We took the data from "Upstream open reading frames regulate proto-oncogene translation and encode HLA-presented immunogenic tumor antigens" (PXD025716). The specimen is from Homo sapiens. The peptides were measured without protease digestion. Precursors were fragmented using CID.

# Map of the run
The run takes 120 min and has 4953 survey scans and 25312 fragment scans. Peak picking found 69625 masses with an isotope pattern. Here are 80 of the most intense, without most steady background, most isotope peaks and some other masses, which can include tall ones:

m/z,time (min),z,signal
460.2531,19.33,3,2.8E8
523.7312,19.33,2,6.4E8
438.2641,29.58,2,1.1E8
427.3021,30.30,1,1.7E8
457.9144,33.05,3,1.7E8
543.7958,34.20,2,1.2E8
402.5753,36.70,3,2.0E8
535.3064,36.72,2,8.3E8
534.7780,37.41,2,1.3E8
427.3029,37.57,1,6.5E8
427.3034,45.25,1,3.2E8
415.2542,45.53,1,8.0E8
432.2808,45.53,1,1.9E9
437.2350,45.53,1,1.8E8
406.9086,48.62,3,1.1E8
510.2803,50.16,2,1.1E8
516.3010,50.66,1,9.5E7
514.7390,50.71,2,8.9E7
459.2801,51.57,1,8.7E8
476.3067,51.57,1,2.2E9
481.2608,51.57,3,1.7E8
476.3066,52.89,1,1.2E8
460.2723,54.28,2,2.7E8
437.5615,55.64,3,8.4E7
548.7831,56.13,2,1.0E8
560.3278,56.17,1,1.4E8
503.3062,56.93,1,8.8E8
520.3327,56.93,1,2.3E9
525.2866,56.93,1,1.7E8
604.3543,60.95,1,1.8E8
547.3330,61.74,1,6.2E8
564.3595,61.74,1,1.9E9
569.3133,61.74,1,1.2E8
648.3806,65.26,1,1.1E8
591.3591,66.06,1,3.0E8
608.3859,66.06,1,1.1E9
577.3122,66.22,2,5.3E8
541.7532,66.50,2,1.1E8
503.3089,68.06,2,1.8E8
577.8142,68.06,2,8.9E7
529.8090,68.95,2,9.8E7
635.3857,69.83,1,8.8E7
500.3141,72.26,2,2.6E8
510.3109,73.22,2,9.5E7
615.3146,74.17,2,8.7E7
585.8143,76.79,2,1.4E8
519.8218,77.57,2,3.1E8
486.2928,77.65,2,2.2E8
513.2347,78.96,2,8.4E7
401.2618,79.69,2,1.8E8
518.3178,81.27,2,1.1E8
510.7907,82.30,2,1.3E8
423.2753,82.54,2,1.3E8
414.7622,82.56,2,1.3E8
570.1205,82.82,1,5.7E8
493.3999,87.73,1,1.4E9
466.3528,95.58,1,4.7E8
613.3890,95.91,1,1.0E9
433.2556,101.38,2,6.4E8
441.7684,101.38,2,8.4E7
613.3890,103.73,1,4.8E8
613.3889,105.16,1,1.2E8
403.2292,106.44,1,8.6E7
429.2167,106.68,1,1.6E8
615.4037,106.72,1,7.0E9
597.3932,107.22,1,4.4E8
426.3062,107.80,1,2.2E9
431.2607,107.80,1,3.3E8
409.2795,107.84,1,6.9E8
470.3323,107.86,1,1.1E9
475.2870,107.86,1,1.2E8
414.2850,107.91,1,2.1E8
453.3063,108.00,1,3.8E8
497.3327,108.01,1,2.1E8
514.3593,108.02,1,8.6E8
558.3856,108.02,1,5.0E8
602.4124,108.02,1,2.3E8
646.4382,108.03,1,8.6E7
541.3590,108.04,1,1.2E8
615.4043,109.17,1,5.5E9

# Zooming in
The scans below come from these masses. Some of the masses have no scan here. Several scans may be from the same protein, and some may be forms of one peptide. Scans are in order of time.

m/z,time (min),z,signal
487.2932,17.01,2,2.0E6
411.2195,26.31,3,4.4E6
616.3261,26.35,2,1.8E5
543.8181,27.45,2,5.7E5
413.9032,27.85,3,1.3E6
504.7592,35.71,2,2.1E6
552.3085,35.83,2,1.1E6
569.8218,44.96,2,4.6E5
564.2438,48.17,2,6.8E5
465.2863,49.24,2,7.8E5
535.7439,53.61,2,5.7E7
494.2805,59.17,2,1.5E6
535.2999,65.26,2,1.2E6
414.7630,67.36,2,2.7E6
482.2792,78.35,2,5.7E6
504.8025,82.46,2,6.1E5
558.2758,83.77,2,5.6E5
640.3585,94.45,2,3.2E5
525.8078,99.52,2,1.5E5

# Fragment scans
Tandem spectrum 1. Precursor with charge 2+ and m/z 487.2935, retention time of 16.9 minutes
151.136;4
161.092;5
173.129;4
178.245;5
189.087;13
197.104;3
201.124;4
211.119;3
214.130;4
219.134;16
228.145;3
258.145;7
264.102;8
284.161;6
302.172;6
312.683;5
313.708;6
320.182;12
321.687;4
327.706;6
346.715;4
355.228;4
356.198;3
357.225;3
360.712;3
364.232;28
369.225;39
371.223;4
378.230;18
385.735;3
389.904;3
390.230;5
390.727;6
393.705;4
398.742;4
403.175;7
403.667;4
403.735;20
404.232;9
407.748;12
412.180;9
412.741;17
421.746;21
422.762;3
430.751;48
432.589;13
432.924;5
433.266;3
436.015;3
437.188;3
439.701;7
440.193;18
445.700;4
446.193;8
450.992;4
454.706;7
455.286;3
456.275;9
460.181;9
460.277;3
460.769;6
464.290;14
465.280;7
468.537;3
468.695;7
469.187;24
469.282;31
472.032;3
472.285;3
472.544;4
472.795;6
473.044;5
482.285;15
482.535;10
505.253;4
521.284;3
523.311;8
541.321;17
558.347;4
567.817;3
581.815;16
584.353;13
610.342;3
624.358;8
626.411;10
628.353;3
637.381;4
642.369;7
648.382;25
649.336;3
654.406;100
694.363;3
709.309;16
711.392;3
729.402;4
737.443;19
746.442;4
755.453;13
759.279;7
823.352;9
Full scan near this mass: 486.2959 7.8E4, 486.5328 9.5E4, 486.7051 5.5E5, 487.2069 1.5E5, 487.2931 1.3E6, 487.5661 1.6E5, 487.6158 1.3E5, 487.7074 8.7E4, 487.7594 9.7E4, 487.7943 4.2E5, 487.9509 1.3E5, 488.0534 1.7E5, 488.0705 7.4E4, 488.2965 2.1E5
Likeliest peptide: ARNKAITSL [99%]
Fragment assignments: [(201.12, "y2-H2O"), (211.12, "b2-NH3"), (219.13, "y2"), (228.15, "b2"), (302.17, "y3-H2O"), (320.18, "y3"), (327.71, "b6^2+"), (369.23, "b7-H2O^2+"), (378.23, "b7^2+"), (412.74, "b8-H2O^2+"), (421.75, "b8^2+"), (433.27, "y4"), (523.31, "b5-H2O"), (541.32, "b5"), (626.41, "a6"), (637.38, "b6-NH3"), (654.41, "b6"), (737.44, "b7-H2O"), (746.44, "y7"), (755.45, "b7")]
Probably co-isolated: GRFGSGM[Oxidation]NM/2 at m/z 486.70, with b2 214.13, y2 264.10, b5 505.25, b7 709.31, y7 759.28, b8 823.35

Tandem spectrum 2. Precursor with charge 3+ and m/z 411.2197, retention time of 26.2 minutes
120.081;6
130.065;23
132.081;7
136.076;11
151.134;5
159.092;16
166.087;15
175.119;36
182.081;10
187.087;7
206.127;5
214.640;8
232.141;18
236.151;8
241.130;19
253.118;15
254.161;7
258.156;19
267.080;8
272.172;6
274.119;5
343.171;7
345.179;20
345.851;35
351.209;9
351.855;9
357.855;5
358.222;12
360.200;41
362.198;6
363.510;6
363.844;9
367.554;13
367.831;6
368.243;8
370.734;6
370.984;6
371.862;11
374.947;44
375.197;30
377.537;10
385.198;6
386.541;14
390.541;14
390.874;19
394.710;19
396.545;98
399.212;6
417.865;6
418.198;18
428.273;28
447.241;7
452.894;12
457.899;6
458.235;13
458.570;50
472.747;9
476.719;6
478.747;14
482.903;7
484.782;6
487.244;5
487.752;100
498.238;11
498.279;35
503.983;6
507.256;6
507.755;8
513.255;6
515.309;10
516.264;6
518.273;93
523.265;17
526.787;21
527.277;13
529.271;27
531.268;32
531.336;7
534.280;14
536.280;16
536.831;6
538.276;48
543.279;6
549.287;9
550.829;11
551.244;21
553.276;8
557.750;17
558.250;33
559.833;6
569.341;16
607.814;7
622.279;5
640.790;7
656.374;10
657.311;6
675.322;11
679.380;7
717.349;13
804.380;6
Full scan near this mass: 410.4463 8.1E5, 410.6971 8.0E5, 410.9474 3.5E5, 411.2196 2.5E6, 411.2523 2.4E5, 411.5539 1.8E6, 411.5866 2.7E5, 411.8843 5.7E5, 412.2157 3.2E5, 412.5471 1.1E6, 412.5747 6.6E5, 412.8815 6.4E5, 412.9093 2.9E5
Likeliest peptide: ERARM[Oxidation]GSRPR [85%] / another sequence or form [15%]
Fragment assignments: [(175.12, "y1"), (206.13, "y3-NH3^2+"), (214.64, "y3^2+"), (254.16, "y2-H2O"), (258.16, "y4^2+"), (272.17, "y2"), (428.27, "y3"), (498.28, "y4-NH3"), (515.31, "y4"), (529.27, "b9^2+"), (717.35, "b6"), (804.38, "b7")]

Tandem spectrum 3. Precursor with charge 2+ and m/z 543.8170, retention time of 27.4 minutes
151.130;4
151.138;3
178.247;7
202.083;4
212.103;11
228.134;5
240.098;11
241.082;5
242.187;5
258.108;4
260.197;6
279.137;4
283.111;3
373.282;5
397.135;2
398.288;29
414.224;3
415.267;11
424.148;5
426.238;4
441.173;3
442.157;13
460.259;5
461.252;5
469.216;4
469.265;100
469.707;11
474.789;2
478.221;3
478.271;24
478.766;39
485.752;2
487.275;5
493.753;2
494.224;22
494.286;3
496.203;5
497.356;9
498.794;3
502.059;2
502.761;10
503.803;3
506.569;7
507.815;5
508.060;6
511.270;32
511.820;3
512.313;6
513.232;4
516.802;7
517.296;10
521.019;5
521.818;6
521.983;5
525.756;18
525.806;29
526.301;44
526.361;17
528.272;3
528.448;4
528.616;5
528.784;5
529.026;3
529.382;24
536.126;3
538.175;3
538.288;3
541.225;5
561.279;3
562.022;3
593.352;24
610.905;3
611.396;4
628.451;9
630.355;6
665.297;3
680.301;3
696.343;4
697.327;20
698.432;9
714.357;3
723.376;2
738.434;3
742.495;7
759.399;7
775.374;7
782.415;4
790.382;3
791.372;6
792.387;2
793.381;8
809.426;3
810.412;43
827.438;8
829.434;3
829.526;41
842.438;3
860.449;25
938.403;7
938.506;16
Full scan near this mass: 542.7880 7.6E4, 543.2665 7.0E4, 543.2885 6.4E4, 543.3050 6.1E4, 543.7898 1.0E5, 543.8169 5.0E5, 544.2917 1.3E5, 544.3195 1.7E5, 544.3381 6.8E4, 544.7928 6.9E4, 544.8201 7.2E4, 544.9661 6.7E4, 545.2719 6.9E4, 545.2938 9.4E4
Likeliest peptide: QESNVRLKL [99%]
Fragment assignments: [(240.10, "b2-H2O"), (241.08, "b2-NH3"), (242.19, "y2-H2O"), (258.11, "b2"), (260.20, "y2"), (373.28, "y3"), (398.29, "internal RLK"), (414.22, "b7^2+"), (415.27, "y7^2+"), (441.17, "b4-H2O"), (442.16, "b4-NH3"), (469.27, "b8-H2O^2+"), (478.27, "b8^2+"), (497.36, "internal VRLK"), (529.38, "y4"), (541.23, "b5-NH3"), (628.45, "y5"), (696.34, "b6-H2O"), (697.33, "b6-NH3"), (714.36, "b6"), (742.50, "y6"), (809.43, "b7-H2O"), (810.41, "b7-NH3"), (827.44, "b7"), (829.53, "y7"), (938.51, "b8-NH3")]

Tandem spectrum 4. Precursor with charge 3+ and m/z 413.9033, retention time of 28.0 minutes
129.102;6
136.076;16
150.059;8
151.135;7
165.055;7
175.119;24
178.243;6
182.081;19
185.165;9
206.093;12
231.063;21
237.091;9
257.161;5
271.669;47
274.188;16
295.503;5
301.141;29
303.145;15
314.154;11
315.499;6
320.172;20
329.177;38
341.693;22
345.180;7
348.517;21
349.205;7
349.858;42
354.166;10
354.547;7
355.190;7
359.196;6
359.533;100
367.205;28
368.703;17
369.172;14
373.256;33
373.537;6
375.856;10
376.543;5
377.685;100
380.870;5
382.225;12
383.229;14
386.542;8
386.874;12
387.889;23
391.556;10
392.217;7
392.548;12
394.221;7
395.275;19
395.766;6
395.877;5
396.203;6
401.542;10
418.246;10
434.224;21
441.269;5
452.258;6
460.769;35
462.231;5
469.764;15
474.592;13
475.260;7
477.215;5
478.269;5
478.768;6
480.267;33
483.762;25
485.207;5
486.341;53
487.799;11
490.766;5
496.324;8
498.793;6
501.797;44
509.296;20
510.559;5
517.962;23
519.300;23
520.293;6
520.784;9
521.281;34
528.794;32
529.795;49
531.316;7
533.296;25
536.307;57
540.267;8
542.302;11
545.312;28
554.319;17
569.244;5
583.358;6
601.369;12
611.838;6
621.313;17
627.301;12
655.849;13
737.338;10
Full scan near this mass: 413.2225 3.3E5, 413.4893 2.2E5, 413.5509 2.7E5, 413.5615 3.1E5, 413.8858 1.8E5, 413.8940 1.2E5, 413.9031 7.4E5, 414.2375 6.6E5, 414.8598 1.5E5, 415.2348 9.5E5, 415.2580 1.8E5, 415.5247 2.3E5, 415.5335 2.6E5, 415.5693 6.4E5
Likeliest peptide: YRYRDIVVR [99%]
Fragment assignments: [(136.08, "Imm-Y"), (175.12, "y1"), (257.16, "y2-NH3"), (274.19, "y2"), (303.15, "b2-NH3"), (320.17, "b2"), (369.17, "b5-NH3^2+"), (373.26, "y3"), (377.69, "b5^2+"), (434.22, "b6^2+"), (452.26, "y7-NH3^2+"), (460.77, "y7^2+"), (483.76, "b7^2+"), (486.34, "y4"), (533.30, "b8^2+"), (583.36, "y5-H2O"), (601.37, "y5"), (737.34, "b5-NH3")]

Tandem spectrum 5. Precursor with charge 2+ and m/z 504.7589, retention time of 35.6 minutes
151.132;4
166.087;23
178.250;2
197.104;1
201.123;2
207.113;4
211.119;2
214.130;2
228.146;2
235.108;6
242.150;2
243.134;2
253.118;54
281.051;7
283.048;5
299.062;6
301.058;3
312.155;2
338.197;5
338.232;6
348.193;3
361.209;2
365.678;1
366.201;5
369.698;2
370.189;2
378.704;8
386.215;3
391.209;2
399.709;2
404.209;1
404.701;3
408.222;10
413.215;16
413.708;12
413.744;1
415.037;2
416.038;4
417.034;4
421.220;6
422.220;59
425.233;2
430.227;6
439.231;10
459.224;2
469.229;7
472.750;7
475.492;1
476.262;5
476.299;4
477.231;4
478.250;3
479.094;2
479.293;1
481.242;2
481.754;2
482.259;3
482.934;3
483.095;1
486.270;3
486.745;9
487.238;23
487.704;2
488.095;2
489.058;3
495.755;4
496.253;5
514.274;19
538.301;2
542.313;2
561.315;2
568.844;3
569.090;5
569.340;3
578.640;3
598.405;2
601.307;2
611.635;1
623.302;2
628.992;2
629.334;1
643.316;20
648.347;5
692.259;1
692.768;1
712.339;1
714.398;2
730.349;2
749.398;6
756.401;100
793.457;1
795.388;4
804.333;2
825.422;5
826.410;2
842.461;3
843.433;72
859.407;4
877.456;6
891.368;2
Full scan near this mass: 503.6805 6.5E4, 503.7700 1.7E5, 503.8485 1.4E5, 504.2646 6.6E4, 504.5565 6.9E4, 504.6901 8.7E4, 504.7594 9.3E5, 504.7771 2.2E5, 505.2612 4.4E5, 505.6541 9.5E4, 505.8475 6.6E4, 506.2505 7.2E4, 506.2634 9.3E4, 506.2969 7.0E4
Likeliest peptide: GRTAQELSF [99%]
Fragment assignments: [(166.09, "y1"), (197.10, "b2-NH3"), (201.12, "internal LS"), (214.13, "b2"), (235.11, "y2-H2O"), (243.13, "internal EL"), (253.12, "y2"), (348.19, "y3-H2O"), (366.20, "y3"), (369.70, "b7-H2O^2+"), (370.19, "b7-NH3^2+"), (378.70, "b7^2+"), (386.22, "b4"), (413.22, "b8-H2O^2+"), (413.71, "b8-NH3^2+"), (422.22, "b8^2+"), (477.23, "y4-H2O"), (495.76, "precursor-H2O^2+"), (496.25, "precursor-H2O^2+ isotope"), (514.27, "b5"), (623.30, "y5"), (643.32, "b6"), (756.40, "b7"), (795.39, "y7"), (825.42, "b8-H2O"), (826.41, "b8-NH3"), (843.43, "b8")]
Probably co-isolated: ARYLGSTQL/2 at m/z 504.78, with b2 228.15, y3 361.21, b3 391.21, b5 561.32, b6 648.35, b7 749.40, b8 877.46

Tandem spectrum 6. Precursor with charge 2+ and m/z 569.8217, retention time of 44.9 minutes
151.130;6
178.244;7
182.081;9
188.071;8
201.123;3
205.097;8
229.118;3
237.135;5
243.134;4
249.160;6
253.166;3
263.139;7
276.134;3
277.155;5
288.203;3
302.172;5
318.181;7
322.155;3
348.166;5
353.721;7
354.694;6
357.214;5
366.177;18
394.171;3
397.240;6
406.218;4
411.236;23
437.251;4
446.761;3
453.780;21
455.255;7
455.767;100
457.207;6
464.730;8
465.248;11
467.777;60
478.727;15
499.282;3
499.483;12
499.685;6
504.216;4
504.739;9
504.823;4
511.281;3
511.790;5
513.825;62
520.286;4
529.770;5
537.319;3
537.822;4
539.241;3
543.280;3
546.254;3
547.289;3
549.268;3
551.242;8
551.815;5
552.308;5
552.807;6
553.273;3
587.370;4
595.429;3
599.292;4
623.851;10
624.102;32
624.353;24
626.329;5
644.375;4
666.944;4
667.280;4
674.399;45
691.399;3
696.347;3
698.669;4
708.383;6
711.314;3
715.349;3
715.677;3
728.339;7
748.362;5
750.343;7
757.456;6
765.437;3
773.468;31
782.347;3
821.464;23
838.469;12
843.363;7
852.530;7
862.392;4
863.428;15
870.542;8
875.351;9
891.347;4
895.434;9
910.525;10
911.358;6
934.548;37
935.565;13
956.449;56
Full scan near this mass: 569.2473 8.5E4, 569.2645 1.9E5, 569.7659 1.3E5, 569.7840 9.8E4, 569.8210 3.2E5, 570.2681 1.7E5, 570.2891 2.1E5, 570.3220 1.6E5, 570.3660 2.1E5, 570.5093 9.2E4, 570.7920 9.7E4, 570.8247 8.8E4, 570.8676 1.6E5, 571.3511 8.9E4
Likeliest peptide: VEHVSRLLW [99%]
Fragment assignments: [(201.12, "a2"), (205.10, "y1"), (229.12, "b2"), (237.14, "internal HV"), (318.18, "y2"), (348.17, "b3-H2O"), (354.69, "b6^2+"), (366.18, "b3"), (411.24, "b7^2+"), (437.25, "a4"), (446.76, "y7-H2O^2+"), (455.77, "y7^2+"), (465.25, "b4"), (467.78, "b8^2+"), (511.28, "y8-H2O^2+"), (520.29, "y8^2+"), (587.37, "y4"), (674.40, "y5"), (708.38, "b6"), (773.47, "y6"), (821.46, "b7"), (910.53, "y7"), (934.55, "b8")]
Probably co-isolated: FQSHVEDLY/2 at m/z 569.26, with y1 182.08, b2 276.13, b5 599.29, b6 728.34, b7 843.36, y7 862.39, b8 956.45

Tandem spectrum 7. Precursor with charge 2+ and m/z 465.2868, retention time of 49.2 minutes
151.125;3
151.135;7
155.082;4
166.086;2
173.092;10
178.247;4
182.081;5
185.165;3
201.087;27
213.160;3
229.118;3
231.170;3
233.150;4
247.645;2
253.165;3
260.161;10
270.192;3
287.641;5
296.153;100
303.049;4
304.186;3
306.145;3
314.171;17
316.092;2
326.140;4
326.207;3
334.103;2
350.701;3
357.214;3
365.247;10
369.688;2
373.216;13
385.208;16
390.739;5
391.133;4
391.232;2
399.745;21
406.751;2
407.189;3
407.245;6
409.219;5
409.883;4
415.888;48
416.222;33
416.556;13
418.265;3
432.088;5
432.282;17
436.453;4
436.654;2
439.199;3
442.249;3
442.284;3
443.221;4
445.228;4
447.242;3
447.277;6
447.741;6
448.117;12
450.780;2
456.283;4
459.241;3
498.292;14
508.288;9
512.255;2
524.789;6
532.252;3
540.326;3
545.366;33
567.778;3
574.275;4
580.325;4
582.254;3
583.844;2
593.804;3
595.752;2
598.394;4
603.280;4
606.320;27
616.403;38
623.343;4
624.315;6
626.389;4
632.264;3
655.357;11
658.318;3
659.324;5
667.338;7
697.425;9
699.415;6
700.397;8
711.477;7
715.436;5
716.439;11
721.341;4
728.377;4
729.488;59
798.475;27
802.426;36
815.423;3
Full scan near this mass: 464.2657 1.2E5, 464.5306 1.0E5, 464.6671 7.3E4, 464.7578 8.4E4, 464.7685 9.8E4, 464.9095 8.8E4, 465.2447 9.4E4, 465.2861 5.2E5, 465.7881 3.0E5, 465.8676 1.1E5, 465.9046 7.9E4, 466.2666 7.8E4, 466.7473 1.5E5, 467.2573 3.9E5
Likeliest peptide: AELALKATL [99%]
Fragment assignments: [(173.09, "a2"), (201.09, "b2"), (233.15, "y2"), (304.19, "y3"), (314.17, "b3"), (357.21, "a4"), (365.25, "y7^2+"), (385.21, "b4"), (432.28, "y4"), (456.28, "precursor-H2O^2+"), (498.29, "b5"), (545.37, "y5"), (598.39, "y6-H2O"), (616.40, "y6"), (626.39, "b6"), (697.43, "b7"), (711.48, "y7-H2O"), (729.49, "y7"), (798.48, "b8")]
Probably co-isolated: RRYDFFVSRF/3 at m/z 464.91, with y1 166.09, y3 409.22, y4 508.29, y5 655.36, y6 802.43

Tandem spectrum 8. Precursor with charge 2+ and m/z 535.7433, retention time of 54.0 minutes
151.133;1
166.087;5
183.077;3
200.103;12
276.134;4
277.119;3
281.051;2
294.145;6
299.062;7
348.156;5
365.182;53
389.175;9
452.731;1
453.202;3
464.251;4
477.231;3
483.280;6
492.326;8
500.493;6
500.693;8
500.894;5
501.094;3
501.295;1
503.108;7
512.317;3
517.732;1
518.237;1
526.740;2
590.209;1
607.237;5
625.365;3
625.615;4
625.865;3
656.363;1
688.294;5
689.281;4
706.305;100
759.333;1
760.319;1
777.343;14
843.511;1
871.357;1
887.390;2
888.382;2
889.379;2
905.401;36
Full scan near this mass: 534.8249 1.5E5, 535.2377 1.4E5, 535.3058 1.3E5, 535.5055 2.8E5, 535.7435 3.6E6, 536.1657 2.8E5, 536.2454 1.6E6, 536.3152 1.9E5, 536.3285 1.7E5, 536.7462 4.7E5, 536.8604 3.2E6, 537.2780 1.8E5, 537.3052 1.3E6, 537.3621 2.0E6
Likeliest peptide: QYDEAVAQF [99%]
Fragment assignments: [(166.09, "y1"), (200.10, "internal AQ"), (276.13, "y2-H2O"), (277.12, "y2-NH3"), (294.15, "y2"), (348.16, "y3-NH3"), (365.18, "y3"), (464.25, "y4"), (526.74, "precursor-H2O^2+"), (590.21, "b5-NH3"), (607.24, "b5"), (688.29, "b6-H2O"), (689.28, "b6-NH3"), (706.31, "b6"), (759.33, "b7-H2O"), (760.32, "b7-NH3"), (777.34, "b7"), (887.39, "b8-H2O"), (888.38, "b8-NH3"), (905.40, "b8")]

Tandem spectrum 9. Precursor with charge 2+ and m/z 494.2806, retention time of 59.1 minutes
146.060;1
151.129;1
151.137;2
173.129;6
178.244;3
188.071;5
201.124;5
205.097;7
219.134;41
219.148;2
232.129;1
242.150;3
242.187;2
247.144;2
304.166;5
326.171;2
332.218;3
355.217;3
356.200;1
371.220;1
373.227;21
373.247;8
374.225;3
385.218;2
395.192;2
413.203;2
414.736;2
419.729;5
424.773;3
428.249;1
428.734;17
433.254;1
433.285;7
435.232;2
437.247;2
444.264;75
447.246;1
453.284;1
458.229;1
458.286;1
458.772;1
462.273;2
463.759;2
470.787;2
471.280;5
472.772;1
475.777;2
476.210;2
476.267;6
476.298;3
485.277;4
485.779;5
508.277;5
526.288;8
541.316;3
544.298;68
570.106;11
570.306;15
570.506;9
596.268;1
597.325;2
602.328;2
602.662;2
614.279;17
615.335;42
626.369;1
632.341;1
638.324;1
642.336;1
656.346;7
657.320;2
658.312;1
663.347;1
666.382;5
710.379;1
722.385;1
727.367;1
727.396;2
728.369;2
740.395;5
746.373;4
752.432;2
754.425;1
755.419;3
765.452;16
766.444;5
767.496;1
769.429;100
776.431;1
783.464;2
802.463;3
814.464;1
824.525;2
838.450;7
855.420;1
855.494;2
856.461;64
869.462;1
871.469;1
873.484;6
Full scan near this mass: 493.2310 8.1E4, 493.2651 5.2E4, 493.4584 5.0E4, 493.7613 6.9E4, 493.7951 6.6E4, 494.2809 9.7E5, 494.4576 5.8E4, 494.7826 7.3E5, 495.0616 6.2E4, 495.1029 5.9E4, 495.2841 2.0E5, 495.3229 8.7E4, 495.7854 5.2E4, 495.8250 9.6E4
Likeliest peptide: KLMAPDISL [99%]
Fragment assignments: [(201.12, "y2-H2O"), (219.13, "y2"), (242.19, "b2"), (326.17, "internal PDI"), (332.22, "y3"), (355.22, "b3-H2O"), (356.20, "b3-NH3"), (373.23, "b3"), (385.22, "b7^2+"), (413.20, "internal PDIS"), (419.73, "b8-H2O^2+"), (428.73, "b8^2+"), (444.26, "b4"), (447.25, "y4"), (485.28, "precursor-H2O^2+"), (526.29, "y5-H2O"), (541.32, "b5"), (544.30, "y5"), (597.33, "y6-H2O"), (615.34, "y6"), (656.35, "b6"), (728.37, "y7-H2O"), (746.37, "y7"), (769.43, "b7"), (838.45, "b8-H2O"), (856.46, "b8")]

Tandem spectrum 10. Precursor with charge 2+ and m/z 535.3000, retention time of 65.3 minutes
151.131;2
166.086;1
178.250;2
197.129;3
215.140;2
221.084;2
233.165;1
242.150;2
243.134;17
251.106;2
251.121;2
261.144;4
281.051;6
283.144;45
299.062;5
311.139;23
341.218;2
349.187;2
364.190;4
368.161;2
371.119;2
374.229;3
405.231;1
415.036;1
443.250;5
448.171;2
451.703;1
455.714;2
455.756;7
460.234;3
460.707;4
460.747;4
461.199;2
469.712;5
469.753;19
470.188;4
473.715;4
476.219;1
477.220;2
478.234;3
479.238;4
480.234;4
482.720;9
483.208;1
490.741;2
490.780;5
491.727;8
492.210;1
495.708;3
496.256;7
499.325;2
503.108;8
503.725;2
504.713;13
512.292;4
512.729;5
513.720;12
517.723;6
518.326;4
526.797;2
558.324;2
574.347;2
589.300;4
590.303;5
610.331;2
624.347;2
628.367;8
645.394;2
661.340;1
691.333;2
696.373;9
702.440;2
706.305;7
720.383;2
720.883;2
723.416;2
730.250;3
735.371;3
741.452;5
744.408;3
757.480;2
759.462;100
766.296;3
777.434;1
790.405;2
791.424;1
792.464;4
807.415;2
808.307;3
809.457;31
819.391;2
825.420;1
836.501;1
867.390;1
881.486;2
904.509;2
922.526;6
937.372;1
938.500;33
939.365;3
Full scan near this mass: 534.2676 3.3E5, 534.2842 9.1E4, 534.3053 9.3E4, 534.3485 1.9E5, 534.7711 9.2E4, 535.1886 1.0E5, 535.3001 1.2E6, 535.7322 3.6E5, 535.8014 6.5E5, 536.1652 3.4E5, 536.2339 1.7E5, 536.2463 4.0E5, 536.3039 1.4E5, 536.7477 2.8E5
Likeliest peptide: FYGKSLLEL [99%]
Fragment assignments: [(243.13, "y2-H2O"), (261.14, "y2"), (283.14, "a2"), (311.14, "b2"), (349.19, "internal YGK"), (368.16, "b3"), (374.23, "y3"), (405.23, "b7^2+"), (443.25, "internal SLLE"), (460.75, "b8-H2O^2+"), (469.75, "b8^2+"), (496.26, "b4"), (574.35, "y5"), (696.37, "b6"), (702.44, "y6"), (741.45, "y7-H2O"), (759.46, "y7"), (809.46, "b7"), (904.51, "y8-H2O"), (922.53, "y8"), (938.50, "b8")]

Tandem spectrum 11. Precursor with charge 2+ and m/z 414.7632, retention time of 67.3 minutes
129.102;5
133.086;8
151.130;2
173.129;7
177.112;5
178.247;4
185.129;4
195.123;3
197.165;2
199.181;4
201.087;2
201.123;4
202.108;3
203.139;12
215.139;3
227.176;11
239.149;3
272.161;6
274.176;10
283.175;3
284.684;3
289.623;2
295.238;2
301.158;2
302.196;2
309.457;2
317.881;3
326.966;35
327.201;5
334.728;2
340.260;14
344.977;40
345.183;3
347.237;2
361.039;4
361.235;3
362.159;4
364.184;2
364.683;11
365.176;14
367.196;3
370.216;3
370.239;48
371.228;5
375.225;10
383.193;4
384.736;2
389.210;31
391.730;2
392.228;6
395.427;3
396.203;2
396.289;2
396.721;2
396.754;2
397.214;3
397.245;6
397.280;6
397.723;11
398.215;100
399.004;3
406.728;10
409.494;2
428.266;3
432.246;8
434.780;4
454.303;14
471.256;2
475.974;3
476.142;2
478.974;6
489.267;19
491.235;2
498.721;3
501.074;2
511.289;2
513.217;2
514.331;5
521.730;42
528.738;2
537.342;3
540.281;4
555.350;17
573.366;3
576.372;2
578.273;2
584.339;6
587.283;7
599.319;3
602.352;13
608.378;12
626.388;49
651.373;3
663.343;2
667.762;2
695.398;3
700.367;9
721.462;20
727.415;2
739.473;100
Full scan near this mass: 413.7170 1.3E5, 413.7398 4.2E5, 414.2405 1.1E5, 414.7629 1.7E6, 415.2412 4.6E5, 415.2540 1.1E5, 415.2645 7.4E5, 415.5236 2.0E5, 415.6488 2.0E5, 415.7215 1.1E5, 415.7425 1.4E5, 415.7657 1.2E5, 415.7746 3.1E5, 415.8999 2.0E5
Likeliest peptide: LLLGGTALA [99%]
Fragment assignments: [(185.13, "y2-H2O"), (199.18, "a2"), (203.14, "y2"), (227.18, "b2"), (274.18, "y3"), (340.26, "b3"), (375.23, "y4"), (397.28, "b4"), (432.25, "y5"), (454.30, "b5"), (471.26, "y6-H2O"), (489.27, "y6"), (537.34, "b6-H2O"), (555.35, "b6"), (584.34, "y7-H2O"), (602.35, "y7"), (608.38, "b7-H2O"), (626.39, "b7"), (721.46, "b8-H2O"), (739.47, "b8")]

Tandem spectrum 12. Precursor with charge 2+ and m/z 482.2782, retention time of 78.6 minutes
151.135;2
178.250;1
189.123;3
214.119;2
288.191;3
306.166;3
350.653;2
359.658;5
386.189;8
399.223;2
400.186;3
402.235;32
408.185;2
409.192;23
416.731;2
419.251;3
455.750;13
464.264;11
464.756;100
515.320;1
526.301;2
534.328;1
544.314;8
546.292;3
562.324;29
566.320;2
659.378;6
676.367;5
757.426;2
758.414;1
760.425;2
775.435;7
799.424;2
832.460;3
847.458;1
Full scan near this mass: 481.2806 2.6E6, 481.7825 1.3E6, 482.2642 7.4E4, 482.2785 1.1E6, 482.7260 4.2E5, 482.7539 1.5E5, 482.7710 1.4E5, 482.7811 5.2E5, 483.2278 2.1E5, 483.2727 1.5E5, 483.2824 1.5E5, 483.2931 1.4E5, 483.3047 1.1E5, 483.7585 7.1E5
Likeliest peptide: FLSTINVGL [99%]
Fragment assignments: [(189.12, "y2"), (288.19, "y3"), (402.24, "y4"), (515.32, "y5"), (534.33, "a5"), (544.31, "b5-H2O"), (562.32, "b5"), (676.37, "b6"), (757.43, "b7-H2O"), (758.41, "b7-NH3"), (775.44, "b7"), (832.46, "b8")]

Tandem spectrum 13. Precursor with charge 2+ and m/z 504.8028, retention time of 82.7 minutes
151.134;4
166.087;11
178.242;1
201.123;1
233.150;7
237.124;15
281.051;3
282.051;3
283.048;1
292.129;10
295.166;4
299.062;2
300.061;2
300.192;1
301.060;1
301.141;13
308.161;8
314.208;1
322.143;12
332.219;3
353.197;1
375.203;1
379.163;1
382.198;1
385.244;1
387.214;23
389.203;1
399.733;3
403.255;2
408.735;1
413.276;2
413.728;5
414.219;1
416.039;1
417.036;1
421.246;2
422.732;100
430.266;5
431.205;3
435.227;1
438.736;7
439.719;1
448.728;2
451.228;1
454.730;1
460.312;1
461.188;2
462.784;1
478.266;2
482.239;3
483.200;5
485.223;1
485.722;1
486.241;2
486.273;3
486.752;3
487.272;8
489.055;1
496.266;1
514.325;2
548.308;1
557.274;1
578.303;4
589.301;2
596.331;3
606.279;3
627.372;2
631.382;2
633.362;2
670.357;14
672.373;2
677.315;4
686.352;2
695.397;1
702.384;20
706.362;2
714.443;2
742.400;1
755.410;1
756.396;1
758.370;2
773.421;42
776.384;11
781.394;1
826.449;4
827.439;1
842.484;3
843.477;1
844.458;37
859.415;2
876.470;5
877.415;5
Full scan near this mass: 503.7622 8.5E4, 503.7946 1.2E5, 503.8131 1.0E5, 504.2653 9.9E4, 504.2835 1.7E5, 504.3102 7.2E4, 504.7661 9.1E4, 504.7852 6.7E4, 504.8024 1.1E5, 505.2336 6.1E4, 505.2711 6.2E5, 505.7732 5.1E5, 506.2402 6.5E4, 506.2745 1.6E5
Likeliest peptide: SLIVTTVYL [90%]
Fragment assignments: [(201.12, "b2"), (295.17, "y2"), (314.21, "b3"), (413.28, "b4"), (514.33, "b5"), (596.33, "y5"), (695.40, "y6"), (714.44, "b7")]
Probably co-isolated: QYSPLLAAF/2 at m/z 505.27, with y1 166.09, y2 237.12, b2 292.13, y3 308.16, b3 379.16, y4 421.25, b5 589.30, y6 631.38, b6 702.38, b7 773.42, b8 844.46

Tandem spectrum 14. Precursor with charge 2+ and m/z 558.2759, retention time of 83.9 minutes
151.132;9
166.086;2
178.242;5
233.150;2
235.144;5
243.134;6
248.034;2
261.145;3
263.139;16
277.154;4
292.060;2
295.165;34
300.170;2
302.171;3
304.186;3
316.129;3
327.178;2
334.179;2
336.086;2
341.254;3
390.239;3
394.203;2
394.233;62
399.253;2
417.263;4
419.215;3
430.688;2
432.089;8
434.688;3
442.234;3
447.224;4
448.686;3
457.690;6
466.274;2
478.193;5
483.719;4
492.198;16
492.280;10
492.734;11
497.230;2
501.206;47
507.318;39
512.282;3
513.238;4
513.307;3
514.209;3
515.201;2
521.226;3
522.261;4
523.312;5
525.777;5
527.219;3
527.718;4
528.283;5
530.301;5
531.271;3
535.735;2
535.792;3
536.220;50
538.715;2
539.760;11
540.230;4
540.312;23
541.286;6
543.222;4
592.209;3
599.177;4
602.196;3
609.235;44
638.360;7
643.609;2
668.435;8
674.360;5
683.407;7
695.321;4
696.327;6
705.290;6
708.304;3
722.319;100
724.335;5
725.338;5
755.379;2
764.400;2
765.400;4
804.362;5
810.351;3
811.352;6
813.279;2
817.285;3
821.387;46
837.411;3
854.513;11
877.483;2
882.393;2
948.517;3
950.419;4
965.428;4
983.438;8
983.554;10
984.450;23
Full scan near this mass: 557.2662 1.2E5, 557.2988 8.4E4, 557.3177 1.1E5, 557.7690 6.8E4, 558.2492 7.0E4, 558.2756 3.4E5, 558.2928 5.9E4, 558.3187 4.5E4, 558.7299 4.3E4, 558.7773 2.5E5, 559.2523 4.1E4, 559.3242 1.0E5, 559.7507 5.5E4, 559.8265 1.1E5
Likeliest peptide: AENYMIVYL [99%]
Fragment assignments: [(235.14, "internal VY-CO"), (263.14, "internal VY"), (277.15, "y2-H2O"), (295.17, "y2"), (394.23, "y3"), (478.19, "b4"), (507.32, "y4"), (592.21, "b5-NH3"), (609.24, "b5"), (638.36, "y5"), (705.29, "b6-NH3"), (722.32, "b6"), (804.36, "b7-NH3"), (821.39, "b7"), (984.45, "b8")]
Probably co-isolated: KVLDVLWEL/2 at m/z 557.83, with y2 261.15, b3 341.25, y3 447.22, b6 668.44, b7 854.51, b8 983.55

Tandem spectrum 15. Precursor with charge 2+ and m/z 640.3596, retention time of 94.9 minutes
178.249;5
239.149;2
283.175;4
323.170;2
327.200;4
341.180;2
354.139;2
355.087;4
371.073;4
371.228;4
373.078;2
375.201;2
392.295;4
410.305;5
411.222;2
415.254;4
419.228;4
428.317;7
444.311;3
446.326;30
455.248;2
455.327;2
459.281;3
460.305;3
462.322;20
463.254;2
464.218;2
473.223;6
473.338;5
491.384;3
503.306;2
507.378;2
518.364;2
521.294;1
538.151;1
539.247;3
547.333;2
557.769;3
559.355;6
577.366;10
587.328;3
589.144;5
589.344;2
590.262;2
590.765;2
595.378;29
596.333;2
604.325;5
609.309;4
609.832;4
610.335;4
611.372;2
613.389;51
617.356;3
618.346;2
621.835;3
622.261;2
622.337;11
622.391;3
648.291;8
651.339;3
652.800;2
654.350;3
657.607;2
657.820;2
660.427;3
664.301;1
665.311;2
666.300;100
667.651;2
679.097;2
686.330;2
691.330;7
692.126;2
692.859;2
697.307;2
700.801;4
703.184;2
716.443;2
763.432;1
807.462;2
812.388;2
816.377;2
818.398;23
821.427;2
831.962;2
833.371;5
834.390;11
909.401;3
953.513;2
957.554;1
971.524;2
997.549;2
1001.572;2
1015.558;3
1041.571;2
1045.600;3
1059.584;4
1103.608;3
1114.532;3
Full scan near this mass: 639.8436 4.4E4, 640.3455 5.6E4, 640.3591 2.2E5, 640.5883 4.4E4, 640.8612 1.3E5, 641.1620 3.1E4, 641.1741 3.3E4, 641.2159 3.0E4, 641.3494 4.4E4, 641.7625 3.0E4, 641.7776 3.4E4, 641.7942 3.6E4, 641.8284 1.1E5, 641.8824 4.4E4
Likeliest peptide: not identified

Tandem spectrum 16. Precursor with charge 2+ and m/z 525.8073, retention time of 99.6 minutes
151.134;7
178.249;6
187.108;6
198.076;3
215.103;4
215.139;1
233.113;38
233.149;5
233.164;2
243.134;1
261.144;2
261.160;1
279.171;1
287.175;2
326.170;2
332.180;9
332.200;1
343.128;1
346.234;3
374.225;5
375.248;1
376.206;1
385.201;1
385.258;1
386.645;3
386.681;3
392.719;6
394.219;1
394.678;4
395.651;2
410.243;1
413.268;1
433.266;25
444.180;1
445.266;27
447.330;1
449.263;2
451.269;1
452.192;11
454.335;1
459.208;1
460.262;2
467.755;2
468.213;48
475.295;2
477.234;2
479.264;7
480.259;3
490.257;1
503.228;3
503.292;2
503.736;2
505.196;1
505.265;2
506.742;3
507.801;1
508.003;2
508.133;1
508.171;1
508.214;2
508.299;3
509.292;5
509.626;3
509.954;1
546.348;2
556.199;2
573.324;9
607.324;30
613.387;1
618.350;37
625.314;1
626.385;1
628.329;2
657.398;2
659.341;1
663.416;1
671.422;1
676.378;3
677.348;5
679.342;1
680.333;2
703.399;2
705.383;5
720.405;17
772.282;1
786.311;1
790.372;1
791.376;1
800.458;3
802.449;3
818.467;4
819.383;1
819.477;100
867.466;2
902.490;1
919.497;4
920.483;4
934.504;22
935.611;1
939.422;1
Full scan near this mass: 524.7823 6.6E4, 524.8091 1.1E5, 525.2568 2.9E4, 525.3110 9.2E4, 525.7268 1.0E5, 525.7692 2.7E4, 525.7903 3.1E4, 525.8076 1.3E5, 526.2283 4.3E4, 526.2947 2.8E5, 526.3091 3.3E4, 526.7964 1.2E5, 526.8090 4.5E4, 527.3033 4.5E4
Likeliest peptide: IYDLLSITL [99%]
Fragment assignments: [(215.14, "y2-H2O"), (233.15, "y2"), (346.23, "y3"), (433.27, "y4"), (505.27, "b4"), (546.35, "y5"), (618.35, "b5"), (705.38, "b6"), (800.46, "b7-H2O"), (818.47, "b7")]
Probably co-isolated: ALFFQLVDV/2 at m/z 526.29, with y2 233.11, y3 332.18, y4 445.27, b4 479.26, y5 573.32, b5 607.32, b6 720.41, b7 819.48, y7 867.47, b8 934.50

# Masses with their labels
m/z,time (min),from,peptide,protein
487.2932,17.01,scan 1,ARNKAITSL,NIPBL
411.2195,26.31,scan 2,ERARM[Oxidation]GSRPR,CDYL
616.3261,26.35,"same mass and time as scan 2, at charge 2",ERARM[Oxidation]GSRPR,CDYL
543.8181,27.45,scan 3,QESNVRLKL,SEPTIN6 (or a close relative)
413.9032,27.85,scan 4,YRYRDIVVR,CDYL
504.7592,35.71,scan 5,GRTAQELSF,ARHGAP4
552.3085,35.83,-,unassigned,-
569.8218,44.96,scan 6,VEHVSRLLW,ARHGAP4
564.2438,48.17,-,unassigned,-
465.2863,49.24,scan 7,AELALKATL,NASP
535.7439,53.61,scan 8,QYDEAVAQF,NASP
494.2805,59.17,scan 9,KLMAPDISL,BNIP2
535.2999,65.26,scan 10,FYGKSLLEL,NASP
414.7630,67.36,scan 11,LLLGGTALA,ELANE
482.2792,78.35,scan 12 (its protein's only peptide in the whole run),FLSTINVGL,ANP32A (rests on one peptide)
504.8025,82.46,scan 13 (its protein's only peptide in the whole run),SLIVTTVYL,ACER3 (rests on one peptide)
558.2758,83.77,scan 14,AENYMIVYL,BNIP2
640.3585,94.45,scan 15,unassigned,-
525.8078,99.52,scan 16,IYDLLSITL,TTC7A

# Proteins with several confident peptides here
- Scans 2 and 4: 2 peptides of Chromodomain Y-like protein (CDYL, Q9Y232). These scans cover residues 250-259 and 339-347 of its 598 residues.
- Scans 5 and 6: 2 peptides of Rho GTPase-activating protein 4 (ARHGAP4, P98171). These scans cover residues 614-622 and 759-767 of its 946 residues.
- Scans 7, 8 and 10: 3 peptides of Nuclear autoantigenic sperm protein (NASP, P49321). These scans cover residues 90-98, 599-607 and 666-674 of its 788 residues.
- Scans 9 and 14: 2 peptides of BCL2/adenovirus E1B 19 kDa protein-interacting protein 2 (BNIP2, Q12982). These scans cover residues 52-60 and 203-211 of its 314 residues.